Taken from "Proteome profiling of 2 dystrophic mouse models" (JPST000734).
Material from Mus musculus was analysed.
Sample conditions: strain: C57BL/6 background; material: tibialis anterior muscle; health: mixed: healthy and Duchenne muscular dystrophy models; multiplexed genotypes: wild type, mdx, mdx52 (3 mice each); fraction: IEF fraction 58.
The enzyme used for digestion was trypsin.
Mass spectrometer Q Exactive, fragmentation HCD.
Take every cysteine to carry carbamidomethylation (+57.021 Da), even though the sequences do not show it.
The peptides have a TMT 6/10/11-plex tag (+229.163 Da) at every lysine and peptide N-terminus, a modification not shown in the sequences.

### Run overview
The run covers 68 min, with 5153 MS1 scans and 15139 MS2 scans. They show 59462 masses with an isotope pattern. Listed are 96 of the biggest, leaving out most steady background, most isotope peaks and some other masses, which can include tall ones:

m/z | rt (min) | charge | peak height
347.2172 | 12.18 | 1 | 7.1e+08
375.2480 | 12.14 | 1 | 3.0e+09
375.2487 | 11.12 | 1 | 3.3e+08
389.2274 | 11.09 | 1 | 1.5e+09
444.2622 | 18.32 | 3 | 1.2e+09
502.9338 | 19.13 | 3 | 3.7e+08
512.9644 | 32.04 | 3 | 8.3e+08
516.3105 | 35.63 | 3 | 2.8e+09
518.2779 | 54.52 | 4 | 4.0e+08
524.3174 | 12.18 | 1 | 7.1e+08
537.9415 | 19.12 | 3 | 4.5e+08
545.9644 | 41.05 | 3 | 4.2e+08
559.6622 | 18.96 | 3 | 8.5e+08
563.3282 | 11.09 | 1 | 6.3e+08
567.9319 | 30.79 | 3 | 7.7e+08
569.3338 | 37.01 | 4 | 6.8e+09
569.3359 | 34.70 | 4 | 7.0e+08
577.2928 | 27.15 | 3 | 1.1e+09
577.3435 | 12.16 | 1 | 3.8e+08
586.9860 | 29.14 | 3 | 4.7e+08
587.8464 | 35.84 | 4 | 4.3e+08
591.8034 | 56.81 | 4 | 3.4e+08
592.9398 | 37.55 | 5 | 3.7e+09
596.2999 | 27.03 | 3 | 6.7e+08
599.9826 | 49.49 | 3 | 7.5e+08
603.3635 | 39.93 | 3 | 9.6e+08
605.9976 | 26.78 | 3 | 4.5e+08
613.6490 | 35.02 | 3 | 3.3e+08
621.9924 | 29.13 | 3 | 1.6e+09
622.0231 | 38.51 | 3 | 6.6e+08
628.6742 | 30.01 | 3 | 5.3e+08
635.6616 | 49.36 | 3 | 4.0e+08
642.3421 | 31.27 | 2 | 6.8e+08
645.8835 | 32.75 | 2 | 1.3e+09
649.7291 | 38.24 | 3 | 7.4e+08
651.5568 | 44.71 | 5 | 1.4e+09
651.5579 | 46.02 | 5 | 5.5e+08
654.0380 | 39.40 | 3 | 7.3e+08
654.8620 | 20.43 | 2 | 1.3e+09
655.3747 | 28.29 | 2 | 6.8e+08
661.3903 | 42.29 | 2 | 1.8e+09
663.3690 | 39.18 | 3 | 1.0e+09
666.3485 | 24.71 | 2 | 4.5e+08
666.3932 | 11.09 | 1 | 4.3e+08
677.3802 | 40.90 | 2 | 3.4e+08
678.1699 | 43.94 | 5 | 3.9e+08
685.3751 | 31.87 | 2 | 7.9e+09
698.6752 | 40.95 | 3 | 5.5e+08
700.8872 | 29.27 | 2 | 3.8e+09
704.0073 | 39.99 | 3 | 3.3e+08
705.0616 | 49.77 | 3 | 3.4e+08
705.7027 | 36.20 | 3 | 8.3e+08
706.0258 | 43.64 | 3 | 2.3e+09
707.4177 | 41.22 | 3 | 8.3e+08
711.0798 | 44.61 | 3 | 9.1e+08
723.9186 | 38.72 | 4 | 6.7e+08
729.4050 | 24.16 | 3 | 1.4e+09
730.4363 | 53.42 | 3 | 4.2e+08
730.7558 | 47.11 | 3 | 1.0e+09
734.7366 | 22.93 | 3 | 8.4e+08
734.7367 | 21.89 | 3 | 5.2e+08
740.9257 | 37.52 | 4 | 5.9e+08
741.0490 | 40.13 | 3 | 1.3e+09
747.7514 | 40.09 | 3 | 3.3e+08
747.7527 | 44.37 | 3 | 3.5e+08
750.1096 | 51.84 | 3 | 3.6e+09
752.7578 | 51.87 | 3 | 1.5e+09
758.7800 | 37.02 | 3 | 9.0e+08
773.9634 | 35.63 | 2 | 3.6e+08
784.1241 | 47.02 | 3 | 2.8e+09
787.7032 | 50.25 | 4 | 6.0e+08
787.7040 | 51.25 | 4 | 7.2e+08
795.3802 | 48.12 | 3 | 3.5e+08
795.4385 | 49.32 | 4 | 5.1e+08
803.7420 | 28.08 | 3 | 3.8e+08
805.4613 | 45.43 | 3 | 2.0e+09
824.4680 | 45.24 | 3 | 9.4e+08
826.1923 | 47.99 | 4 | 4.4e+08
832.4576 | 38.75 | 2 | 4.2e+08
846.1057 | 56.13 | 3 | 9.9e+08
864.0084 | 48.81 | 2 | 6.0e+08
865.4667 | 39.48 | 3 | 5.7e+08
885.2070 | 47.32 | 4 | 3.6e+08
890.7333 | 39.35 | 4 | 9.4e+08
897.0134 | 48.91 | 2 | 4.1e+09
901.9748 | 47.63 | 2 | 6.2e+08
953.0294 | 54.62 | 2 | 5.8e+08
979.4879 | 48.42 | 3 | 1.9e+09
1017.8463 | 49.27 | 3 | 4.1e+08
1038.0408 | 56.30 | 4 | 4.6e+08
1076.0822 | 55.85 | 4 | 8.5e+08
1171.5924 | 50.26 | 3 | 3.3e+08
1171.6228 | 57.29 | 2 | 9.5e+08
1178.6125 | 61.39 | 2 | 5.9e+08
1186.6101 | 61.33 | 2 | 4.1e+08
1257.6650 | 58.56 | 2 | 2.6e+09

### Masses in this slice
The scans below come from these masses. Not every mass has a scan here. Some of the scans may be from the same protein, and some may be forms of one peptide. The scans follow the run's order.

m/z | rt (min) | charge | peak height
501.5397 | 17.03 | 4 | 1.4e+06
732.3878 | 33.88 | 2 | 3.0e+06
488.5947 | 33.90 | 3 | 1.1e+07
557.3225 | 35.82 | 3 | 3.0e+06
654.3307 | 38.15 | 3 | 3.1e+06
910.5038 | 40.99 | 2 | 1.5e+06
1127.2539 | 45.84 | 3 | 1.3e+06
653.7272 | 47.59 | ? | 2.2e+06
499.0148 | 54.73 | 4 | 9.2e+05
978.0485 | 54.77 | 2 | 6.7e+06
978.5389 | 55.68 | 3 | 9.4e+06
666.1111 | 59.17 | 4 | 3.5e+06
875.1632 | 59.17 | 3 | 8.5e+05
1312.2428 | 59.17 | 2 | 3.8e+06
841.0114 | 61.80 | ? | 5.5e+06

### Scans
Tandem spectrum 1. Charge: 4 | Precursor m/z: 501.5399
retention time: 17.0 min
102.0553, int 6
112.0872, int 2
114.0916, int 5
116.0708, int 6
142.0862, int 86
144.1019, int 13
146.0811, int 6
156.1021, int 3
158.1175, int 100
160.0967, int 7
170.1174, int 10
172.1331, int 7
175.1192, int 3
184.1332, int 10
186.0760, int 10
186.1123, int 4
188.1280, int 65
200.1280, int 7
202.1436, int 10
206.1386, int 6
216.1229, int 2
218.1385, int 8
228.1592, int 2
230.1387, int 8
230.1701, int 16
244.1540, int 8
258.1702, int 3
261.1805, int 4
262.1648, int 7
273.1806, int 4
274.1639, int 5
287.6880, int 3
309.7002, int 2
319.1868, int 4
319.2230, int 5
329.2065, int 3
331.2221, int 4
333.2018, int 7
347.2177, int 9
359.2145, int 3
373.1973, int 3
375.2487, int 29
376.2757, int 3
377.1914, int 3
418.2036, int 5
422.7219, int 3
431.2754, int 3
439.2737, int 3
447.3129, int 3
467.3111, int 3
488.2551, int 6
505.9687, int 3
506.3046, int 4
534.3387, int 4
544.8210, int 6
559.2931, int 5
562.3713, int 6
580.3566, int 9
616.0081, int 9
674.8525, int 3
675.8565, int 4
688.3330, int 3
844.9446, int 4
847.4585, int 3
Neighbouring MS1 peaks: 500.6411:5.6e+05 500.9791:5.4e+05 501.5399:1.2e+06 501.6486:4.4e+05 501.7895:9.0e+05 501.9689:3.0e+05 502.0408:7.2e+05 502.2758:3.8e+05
Fragment matches: y1 +K = 376.28; y2 +A = 447.31; y4++ +KE = 467.31; y6++ +PE = 580.36; y7+++ +R = 439.27; y9+++ +AE = 505.97; b1 +E = 359.21; b2 +E = 488.26; b3 +A = 559.29; b4 +E = 688.33; b5++ +R = 422.72; a1 = 331.22; imm E = 102.06; imm R-NH3 = 112.09; whole tag = 230.17; y9+++ isotope = 506.30
Potential peptides: {"EEAERPEKEAK": "90%"}

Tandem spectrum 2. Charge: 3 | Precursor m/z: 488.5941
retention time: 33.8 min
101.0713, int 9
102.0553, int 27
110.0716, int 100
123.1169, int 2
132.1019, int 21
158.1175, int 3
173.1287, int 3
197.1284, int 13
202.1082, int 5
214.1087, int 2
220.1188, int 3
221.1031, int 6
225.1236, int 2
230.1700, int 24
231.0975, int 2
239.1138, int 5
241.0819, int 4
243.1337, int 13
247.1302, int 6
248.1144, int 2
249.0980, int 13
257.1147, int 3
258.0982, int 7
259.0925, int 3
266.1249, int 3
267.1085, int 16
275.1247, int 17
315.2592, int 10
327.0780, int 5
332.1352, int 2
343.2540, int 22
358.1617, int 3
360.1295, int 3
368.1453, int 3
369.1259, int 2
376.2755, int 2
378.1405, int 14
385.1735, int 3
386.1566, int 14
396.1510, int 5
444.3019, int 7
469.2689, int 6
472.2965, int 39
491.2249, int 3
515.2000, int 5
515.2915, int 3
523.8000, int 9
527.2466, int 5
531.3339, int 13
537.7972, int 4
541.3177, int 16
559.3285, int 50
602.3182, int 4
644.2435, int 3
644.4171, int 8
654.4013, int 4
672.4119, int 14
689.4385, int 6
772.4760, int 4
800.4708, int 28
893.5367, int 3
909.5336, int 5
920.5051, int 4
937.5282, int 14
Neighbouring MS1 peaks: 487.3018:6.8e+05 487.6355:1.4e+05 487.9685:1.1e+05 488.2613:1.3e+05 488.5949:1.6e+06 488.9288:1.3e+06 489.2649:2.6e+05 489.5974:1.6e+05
Fragment matches: y1 +L = 132.10; y4 +HEE = 527.25; b1 +L = 343.25; b2 +E = 472.30; b3 +S = 559.33; b4 +L = 672.41; b5 +Q = 800.47; b6 +H = 937.53; b6++ = 469.27; b7++ +H = 537.80; b8++ +E = 602.32; y2-H2O = 243.13; b3-H2O = 541.32; b4-H2O = 654.40; b6-NH3 = 920.51; a1 = 315.26; a2 = 444.30; a3 = 531.33; a4 = 644.42; a5 = 772.48; a6 = 909.53; int. EE-CO = 231.10; int. HE-CO = 239.11; int. EE-H2O = 241.08; int. HH-CO = 247.13; int. HE-H2O = 249.10; int. EE = 259.09; int. QH = 266.12; int. HE = 267.11; int. HH = 275.12; int. HEE-H2O = 378.14; int. HEE = 396.15; imm Q = 101.07; imm E = 102.06; imm H = 110.07; whole tag = 230.17
Potential peptides: {"LESLQHHEEL": "99%"}

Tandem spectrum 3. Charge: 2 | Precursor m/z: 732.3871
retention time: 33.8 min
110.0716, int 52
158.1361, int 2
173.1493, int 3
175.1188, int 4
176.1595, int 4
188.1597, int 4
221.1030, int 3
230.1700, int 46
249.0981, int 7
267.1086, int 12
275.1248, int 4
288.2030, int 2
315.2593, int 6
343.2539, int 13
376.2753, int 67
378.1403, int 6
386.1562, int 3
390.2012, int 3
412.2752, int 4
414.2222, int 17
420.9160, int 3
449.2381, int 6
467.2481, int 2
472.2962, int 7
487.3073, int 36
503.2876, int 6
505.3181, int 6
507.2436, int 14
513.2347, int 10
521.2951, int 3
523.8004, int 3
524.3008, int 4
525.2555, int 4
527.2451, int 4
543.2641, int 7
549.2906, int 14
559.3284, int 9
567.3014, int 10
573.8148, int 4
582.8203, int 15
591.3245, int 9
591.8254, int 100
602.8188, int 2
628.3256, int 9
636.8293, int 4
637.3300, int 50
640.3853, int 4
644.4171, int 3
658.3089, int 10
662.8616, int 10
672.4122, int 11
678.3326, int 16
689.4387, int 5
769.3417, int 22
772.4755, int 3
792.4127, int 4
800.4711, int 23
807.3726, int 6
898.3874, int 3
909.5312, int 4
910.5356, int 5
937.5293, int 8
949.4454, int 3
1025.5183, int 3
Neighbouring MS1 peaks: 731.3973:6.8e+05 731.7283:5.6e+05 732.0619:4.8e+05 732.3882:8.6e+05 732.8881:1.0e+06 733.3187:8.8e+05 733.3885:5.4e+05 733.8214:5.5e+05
Same neutral mass as scan 2, at another charge and at about the same time. Shared peaks include that scan's b1, b2, b3, b4, b5, b6 and y4.
Fragment matches: y4 = 527.25; b1 +L = 343.25; b2 +E = 472.30; b3 +S = 559.33; b4 +L = 672.41; b5 +Q = 800.47; b6 +H = 937.53; a1 = 315.26; a4 = 644.42; a5 = 772.48; a6 = 909.53; imm H = 110.07; whole tag = 230.17; a6 isotope = 910.54
Potential peptides: {"LESLQHHEEL": "98%"}

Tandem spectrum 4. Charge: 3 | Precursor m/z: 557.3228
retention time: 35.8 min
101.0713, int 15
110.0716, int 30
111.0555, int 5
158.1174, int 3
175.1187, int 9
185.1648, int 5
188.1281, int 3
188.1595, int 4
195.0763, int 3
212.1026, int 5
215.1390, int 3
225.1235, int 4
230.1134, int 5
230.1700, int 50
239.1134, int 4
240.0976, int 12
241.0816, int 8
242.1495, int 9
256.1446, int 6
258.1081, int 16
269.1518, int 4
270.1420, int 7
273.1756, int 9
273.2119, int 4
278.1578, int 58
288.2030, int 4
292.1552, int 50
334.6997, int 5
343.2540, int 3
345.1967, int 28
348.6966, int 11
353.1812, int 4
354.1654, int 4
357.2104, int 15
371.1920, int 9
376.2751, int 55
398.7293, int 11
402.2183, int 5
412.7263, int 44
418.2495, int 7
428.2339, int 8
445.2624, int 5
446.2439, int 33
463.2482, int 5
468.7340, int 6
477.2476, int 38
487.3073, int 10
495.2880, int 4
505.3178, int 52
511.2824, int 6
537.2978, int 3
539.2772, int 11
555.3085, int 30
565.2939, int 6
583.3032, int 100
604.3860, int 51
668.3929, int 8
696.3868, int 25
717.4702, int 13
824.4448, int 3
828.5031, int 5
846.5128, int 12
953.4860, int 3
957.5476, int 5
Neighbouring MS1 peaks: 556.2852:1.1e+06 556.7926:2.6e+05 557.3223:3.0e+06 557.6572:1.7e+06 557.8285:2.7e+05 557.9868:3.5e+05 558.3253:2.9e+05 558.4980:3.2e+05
Fragment matches: y1 +K = 376.28; y2 +E = 505.32; y3 +V = 604.39; y4 +I = 717.47; y5 +E = 846.51; b1 +D = 345.20; b2 +T = 446.24; b3 +H = 583.30; b3++ = 292.16; b4 +I = 696.39; b4++ = 348.70; b5 +Q = 824.44; b5++ = 412.73; b6 +E = 953.49; b6++ = 477.25; y2-H2O = 487.31; y5-H2O = 828.50; y6-NH3 = 957.55; b2-H2O = 428.23; b3-H2O = 565.29; b6-NH3++ = 468.73; a2 = 418.25; a3 = 555.31; a4 = 668.39; int. QE-CO = 230.11; int. TH = 239.11; int. QE-H2O = 240.10; int. IQ = 242.15; int. QE = 258.11; int. IQE-H2O = 353.18; int. IQE = 371.19; imm Q = 101.07; imm H = 110.07; whole tag = 230.17
Potential peptides: {"DTHIQEIVEK": "99%"}

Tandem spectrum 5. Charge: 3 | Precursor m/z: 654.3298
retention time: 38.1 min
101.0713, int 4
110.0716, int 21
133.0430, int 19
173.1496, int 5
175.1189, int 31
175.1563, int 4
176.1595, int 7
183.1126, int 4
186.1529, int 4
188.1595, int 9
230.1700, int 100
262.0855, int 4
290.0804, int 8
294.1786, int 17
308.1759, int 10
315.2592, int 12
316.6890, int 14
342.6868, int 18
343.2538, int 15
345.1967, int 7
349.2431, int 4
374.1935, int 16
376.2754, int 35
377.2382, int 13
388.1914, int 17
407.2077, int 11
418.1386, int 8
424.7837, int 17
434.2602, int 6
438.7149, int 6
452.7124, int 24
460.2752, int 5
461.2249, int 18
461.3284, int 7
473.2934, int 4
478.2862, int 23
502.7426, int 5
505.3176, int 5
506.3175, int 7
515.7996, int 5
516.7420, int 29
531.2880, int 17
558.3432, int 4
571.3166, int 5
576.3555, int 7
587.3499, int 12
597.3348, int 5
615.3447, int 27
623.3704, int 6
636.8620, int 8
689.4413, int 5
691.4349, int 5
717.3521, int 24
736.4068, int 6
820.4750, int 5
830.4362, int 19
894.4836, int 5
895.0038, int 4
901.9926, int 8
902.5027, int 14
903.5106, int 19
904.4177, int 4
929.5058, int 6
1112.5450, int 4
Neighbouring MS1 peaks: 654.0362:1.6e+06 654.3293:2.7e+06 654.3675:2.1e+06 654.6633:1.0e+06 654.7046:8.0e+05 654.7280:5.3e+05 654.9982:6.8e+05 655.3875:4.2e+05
Fragment matches: y1 +R = 175.12; y5 = 531.29; y7 +GE = 717.35; y8 +L = 830.44; y9 +V = 929.51; b1 +F = 377.24; b2 +T = 478.29; b3 +H = 615.34; b3++ = 308.18; b4++ +C = 388.19; b5 +E = 904.42; b5++ = 452.71; b6++ +Q = 516.74; y8-NH3++ = 407.21; b2-H2O = 460.28; b3-H2O = 597.33; a1 = 349.24; a3 = 587.35; int. CEQ = 418.14; imm Q = 101.07; imm H = 110.07; imm C(cam) = 133.04; whole tag = 230.17
Potential peptides: {"FTHCEQVLGEGALDR": "99%"}

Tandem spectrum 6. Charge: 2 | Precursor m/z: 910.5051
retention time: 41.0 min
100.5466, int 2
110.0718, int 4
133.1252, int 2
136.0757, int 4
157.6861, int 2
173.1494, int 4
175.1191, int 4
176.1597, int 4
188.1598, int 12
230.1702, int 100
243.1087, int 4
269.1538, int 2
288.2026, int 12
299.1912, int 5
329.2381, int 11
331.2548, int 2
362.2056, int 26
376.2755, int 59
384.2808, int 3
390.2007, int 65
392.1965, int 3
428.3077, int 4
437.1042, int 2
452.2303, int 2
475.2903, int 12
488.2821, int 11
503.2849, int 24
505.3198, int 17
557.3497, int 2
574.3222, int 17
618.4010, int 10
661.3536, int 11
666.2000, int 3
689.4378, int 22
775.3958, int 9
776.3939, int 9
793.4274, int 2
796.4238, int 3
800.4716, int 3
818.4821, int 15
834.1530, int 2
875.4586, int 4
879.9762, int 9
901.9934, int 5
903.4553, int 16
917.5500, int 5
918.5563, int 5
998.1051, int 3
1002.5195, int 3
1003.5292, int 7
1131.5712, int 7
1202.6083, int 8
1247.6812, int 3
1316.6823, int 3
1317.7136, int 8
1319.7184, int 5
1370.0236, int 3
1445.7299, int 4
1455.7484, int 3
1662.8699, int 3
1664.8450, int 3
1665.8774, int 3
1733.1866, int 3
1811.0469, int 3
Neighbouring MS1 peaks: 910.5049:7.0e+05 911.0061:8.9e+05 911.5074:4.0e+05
Fragment matches: y1 +K = 376.28; y2 +E = 505.32; y3 +L = 618.40; y4 +A = 689.44; y5 +E = 818.48; y6 +V = 917.55; y10 = 1317.71; b1 +C = 390.20; b2 +I = 503.28; b3 +A = 574.32; b4 +S = 661.35; b5 +N = 775.40; b6 +Q = 903.46; b7 +V = 1002.52; b8 +E = 1131.57; b9 +A = 1202.61; y5-H2O = 800.47; a1 = 362.21; a2 = 475.29; a6 = 875.46; precursor-NH3++ = 901.99; int. NQ = 243.11; whole tag = 230.17; y6 isotope = 918.56
Potential peptides: {"CIASNQVEALEK": "99%"}

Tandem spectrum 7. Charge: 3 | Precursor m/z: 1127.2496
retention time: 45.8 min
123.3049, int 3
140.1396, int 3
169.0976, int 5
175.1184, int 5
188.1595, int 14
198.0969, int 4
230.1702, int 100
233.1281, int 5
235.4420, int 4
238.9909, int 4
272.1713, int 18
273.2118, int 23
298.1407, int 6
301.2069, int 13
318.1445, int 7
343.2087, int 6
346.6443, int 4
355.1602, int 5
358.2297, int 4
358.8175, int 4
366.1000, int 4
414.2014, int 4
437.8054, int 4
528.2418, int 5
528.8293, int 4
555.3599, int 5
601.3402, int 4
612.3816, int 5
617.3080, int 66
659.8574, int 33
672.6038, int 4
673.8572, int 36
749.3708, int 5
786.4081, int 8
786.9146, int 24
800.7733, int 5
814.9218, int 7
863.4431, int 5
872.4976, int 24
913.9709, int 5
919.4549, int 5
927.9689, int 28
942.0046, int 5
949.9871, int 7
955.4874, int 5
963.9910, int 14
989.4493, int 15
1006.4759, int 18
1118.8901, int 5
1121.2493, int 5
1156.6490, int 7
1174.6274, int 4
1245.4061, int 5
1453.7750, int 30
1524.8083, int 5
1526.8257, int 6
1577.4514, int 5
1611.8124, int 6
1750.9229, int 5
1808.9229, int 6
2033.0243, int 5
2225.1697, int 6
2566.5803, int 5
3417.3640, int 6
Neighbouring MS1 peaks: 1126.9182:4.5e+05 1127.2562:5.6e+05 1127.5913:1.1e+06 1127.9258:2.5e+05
Fragment matches: y1 +R = 175.12; y2 +P = 272.17; y3 +A = 343.21; y5 +LV = 555.36; y6 +G = 612.38; y8 +PY = 872.50; y11 +GLN = 1156.65; y14 +PAE = 1453.78; y15 +A = 1524.81; y17 +PE = 1750.92; y20 +PQG = 2033.02; b1 +A = 301.21; b2 +G = 358.23; b5 +GSN[+0.9840] = 617.31; b10 = 989.45; b11++ +K = 673.86; b13++ +PQ = 786.41; b14++ +G = 814.92; b15++ +P = 863.44; b16++ +E = 927.97; b14-NH3 = 1611.81; b16-NH3++ = 919.45; a1 = 273.21; precursor-NH3+++ = 1121.25; int. AP = 169.10; int. PEA = 298.14; int. PYG = 318.14; int. GPEA = 355.16; whole tag = 230.17; b13++ isotope = 786.91
Potential peptides: {"AGGSN[+0.9840]GGSGNKPQGPEAPAEGLNPYGLVAPR at M+1": "90%"}

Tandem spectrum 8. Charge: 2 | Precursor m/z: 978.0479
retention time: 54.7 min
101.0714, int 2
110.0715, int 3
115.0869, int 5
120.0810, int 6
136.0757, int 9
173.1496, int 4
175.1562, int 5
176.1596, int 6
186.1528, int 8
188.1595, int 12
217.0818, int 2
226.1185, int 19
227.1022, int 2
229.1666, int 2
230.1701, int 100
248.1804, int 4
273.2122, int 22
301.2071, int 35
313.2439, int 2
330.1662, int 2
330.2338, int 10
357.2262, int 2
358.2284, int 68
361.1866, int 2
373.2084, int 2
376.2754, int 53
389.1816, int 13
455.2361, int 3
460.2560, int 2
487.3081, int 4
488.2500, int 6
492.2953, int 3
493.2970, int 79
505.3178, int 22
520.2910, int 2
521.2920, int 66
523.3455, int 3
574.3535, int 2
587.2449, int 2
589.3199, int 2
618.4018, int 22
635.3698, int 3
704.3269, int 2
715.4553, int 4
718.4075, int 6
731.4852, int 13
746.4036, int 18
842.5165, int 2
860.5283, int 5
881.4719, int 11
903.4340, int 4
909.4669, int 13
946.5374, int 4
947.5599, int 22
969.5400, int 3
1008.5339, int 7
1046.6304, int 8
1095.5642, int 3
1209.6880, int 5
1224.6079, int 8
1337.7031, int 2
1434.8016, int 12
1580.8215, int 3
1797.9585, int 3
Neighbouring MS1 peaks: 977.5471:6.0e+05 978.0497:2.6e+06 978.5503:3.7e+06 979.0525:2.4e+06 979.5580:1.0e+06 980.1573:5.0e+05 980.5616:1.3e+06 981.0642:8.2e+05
Fragment matches: y1 +K = 376.28; y2 +E = 505.32; y3 +L = 618.40; y4 +I = 731.49; y5 +E = 860.53; y6 +S = 947.56; y7 +V = 1046.63; y8 +Y = 1209.69; y10 +PQ = 1434.80; b1 +A = 301.21; b2 +G = 358.23; b3 +Y = 521.29; b5 +PQ = 746.40; b6 +Y = 909.47; b7 +V = 1008.53; b8 +S = 1095.56; b9 +E = 1224.61; b10 +I = 1337.70; y2-H2O = 487.31; y5-H2O = 842.52; a1 = 273.21; a2 = 330.23; a3 = 493.30; a5 = 718.41; a6 = 881.47; precursor-NH3++ = 969.54; int. SE = 217.08; int. PQ = 226.12; int. SEI = 330.17; int. YPQ = 389.18; int. PQYV = 488.25; int. PQYVSE = 704.33; imm Q = 101.07; imm Y = 136.08; whole tag = 230.17
Potential peptides: {"AGYPQYVSEILEK": "99%"}

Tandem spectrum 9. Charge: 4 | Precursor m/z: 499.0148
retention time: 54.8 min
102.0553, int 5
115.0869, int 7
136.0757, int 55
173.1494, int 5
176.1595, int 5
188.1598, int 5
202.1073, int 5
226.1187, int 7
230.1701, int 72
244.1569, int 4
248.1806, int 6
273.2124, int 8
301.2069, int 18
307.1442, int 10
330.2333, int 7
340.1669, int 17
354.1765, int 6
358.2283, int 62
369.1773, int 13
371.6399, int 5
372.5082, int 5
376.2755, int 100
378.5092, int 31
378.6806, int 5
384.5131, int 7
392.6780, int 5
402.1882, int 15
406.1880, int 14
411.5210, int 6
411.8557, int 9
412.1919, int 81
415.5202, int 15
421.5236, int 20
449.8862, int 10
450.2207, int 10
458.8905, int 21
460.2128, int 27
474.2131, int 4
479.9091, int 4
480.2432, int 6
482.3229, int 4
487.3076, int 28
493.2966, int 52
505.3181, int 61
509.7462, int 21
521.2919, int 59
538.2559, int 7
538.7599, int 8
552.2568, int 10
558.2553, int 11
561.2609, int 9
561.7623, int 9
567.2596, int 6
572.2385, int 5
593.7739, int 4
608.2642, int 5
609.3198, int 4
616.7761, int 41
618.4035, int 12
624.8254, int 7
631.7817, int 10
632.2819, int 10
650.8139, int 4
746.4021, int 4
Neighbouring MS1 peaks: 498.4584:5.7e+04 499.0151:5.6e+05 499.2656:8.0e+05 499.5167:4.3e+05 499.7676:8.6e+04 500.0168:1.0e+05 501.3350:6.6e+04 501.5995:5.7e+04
Compared with scan 8, the neutral mass is about 37.95 Da heavier. Shared peaks include scan 8's b1, b2, b3, b5, y1, y2 and y3.
Fragment matches: y1 +K = 376.28; y2 +E = 505.32; y3 +L = 618.40; b1 +A = 301.21; b2 +G = 358.23; b3 +Y = 521.29; b5 +PQ = 746.40; y2-H2O = 487.31; y2-H2O++ = 244.16; a1 = 273.21; a2 = 330.23; a3 = 493.30; int. PQ = 226.12; imm E = 102.06; imm Y = 136.08; whole tag = 230.17
Potential peptides: {"AGYPQYVSEILEK with a calcium ion in place of two protons (+37.947 Da); the site is not settled": "90%"}

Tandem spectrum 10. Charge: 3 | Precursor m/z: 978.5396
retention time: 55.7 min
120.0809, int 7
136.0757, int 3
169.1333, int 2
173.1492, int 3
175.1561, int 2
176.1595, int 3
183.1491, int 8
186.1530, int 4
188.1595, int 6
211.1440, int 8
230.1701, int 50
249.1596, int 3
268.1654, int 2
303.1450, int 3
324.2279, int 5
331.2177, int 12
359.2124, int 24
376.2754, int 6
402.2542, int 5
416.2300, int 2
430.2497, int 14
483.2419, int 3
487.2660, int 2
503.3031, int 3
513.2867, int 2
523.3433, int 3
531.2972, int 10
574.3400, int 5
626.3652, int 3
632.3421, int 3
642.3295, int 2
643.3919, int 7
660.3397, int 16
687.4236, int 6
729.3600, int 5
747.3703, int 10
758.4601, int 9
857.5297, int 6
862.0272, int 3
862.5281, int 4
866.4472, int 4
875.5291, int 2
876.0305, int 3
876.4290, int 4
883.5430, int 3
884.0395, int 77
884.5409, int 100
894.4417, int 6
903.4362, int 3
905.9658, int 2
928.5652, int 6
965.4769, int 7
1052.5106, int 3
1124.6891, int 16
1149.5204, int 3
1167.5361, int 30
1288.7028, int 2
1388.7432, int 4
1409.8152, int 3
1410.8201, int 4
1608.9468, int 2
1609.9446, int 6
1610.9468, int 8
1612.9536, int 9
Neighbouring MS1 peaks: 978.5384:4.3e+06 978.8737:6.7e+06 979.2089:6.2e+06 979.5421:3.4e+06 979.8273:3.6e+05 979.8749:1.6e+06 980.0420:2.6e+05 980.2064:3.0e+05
Fragment matches: y1 +K = 376.28; y3 +D[-18.0106]T = 574.34; y4 +L = 687.42; y5 +A = 758.46; y6 +V = 857.53; y7 +A = 928.57; y9 +PV = 1124.69; y14++ = 884.04; b1 +E = 359.21; b2 +A = 430.25; b3 +T = 531.30; b4 +E = 660.34; b5 +S = 747.37; b6 +F = 894.44; b7 +A = 965.48; b8 +S = 1052.51; b9 +D = 1167.54; y14-NH3++ = 875.53; b3-H2O = 513.29; b4-H2O = 642.33; b5-H2O = 729.36; b6-H2O = 876.43; b9-H2O = 1149.52; a1 = 331.22; a2 = 402.25; a3 = 503.30; a4 = 632.34; a6 = 866.45; int. PI-CO = 183.15; int. PI = 211.14; int. PVA = 268.17; int. PIL = 324.23; int. PILYR = 643.39; imm F = 120.08; imm Y = 136.08; whole tag = 230.17; y14-NH3++ isotope = 876.03; y14++ isotope = 884.54
Potential peptides: {"EATESFASDPILYRPVAVALD[-18.0106]TK": "80%", "EATESFASDPILYRPVAVALDT[-18.0106]K": "10%"}

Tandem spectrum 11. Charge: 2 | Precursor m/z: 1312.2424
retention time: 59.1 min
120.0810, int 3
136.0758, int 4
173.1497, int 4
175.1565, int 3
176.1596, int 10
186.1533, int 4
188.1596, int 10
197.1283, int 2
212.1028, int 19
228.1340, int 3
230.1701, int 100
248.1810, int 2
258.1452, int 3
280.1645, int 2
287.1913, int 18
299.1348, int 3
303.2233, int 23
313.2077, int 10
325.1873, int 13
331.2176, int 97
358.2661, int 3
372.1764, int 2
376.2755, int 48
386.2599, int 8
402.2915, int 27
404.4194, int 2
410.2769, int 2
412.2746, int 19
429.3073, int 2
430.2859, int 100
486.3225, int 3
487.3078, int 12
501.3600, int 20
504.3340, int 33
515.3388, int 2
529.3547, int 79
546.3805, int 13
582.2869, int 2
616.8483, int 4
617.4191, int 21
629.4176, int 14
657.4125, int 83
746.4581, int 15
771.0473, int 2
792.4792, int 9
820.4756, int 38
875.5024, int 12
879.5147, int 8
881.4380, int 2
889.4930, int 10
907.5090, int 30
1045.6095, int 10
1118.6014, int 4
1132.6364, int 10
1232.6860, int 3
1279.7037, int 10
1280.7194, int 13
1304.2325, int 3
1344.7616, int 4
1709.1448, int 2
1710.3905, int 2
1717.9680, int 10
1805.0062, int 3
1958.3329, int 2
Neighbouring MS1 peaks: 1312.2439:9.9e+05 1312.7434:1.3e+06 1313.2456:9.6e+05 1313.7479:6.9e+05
Fragment matches: y1 +K = 376.28; y2 +Q = 504.33; y3 +I = 617.42; y4 +E = 746.46; y5 +E = 875.50; y7 +GI = 1045.61; y8 +S = 1132.64; y9 +F = 1279.70; b1 +T = 331.22; b2 +V = 430.29; b3 +V = 529.35; b4 +Q = 657.41; b5 +Y = 820.48; b6 +S = 907.51; b8 +PN = 1118.60; b10 +LI = 1344.76; y1-H2O = 358.27; y2-H2O = 486.32; y2-NH3 = 487.31; b2-H2O = 412.27; b6-H2O = 889.49; a1 = 303.22; a2 = 402.29; a3 = 501.36; a4 = 629.42; a5 = 792.48; a6 = 879.51; int. PN = 212.10; int. VQ = 228.13; int. SGI = 258.15; int. SPN = 299.13; int. PNL = 325.19; int. IEE = 372.18; imm F = 120.08; imm Y = 136.08; whole tag = 230.17
Potential peptides: {"TVVQYSPNLIFSGIEEIQK": "99%"}

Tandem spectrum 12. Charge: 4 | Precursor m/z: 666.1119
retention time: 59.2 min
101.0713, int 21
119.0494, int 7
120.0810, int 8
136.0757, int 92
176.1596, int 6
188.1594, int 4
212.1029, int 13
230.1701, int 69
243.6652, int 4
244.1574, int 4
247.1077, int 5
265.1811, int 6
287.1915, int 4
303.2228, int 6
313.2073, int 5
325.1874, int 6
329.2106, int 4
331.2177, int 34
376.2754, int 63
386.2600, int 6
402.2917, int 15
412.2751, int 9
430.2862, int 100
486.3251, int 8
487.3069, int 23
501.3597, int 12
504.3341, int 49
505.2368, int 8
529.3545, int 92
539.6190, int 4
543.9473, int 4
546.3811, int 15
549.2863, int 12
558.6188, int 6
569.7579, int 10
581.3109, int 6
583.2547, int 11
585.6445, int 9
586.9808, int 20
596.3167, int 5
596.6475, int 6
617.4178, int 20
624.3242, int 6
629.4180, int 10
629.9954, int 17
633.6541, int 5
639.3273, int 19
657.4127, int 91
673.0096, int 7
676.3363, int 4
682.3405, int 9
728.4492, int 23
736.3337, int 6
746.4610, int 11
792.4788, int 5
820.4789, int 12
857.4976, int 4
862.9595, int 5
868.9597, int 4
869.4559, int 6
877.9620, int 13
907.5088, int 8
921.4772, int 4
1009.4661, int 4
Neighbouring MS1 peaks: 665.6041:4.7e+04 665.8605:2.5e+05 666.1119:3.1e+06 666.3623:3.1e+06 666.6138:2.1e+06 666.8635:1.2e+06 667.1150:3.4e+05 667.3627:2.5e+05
Against scan 11, this peptide measures about 37.95 Da heavier. Shared peaks include scan 11's b3, b4, b5, b6, y1, y2, y3 and y4.
Fragment matches: y1 +K = 376.28; y2 +Q = 504.33; y3 +I = 617.42; y4 +E = 746.46; y13++ = 877.96; y14++ +S = 921.48; b1 +T = 331.22; b2 +V = 430.29; b3 +V = 529.35; b4 +Q = 657.41; b5 +Y = 820.48; b6 +S = 907.51; y2-H2O = 486.33; y2-NH3 = 487.31; y2-NH3++ = 244.16; y4-H2O = 728.45; y13-H2O++ = 868.96; y13-NH3++ = 869.46; b2-H2O = 412.28; a1 = 303.22; a2 = 402.29; a3 = 501.36; a4 = 629.42; a5 = 792.48; int. PN = 212.10; int. PNL = 325.19; imm Q = 101.07; imm F = 120.08; imm Y = 136.08; whole tag = 230.17
Potential peptides: {"TVVQYSPNLIFSGIEEIQK + a calcium ion in place of two protons (+37.947 Da) (site open)": "90%"}

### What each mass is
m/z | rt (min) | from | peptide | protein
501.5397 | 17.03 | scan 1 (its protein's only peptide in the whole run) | EEAERPEKEAK | Prkcsh (rests on one peptide)
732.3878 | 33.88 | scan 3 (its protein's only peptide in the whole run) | LESLQHHEEL | Pfkp (rests on one peptide)
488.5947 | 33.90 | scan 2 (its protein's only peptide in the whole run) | LESLQHHEEL | Pfkp (rests on one peptide)
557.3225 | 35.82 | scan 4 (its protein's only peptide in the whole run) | DTHIQEIVEK | Nmnat3 (rests on one peptide)
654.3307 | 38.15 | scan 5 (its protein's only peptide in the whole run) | FTHCEQVLGEGALDR | Trim47 (rests on one peptide)
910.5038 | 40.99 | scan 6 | CIASNQVEALEK | Lrpprc
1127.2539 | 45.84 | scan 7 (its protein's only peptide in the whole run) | AGGSN[+0.9840]GGSGNKPQGPEAPAEGLNPYGLVAPR at M+1 | Fermt3 (rests on one peptide)
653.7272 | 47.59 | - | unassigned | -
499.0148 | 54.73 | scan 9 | AGYPQYVSEILEK + a calcium ion in place of two protons (+37.947 Da) (site open) | Lrpprc
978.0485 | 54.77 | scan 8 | AGYPQYVSEILEK | Lrpprc
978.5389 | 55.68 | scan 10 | EATESFASDPILYRPVAVALD[-18.0106]TK (site uncertain) | Pkm
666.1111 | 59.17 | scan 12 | TVVQYSPNLIFSGIEEIQK plus a calcium ion in place of two protons (+37.947 Da), site not determined | Itga1
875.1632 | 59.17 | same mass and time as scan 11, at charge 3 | TVVQYSPNLIFSGIEEIQK | Itga1
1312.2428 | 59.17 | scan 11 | TVVQYSPNLIFSGIEEIQK | Itga1
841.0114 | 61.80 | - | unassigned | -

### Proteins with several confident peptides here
- Scans 6, 8 and 9: 2 peptides of Leucine-rich PPR motif-containing protein, mitochondrial (Lrpprc, Q6PB66). These scans cover residues 314-326 and 929-940 of its 1392 residues.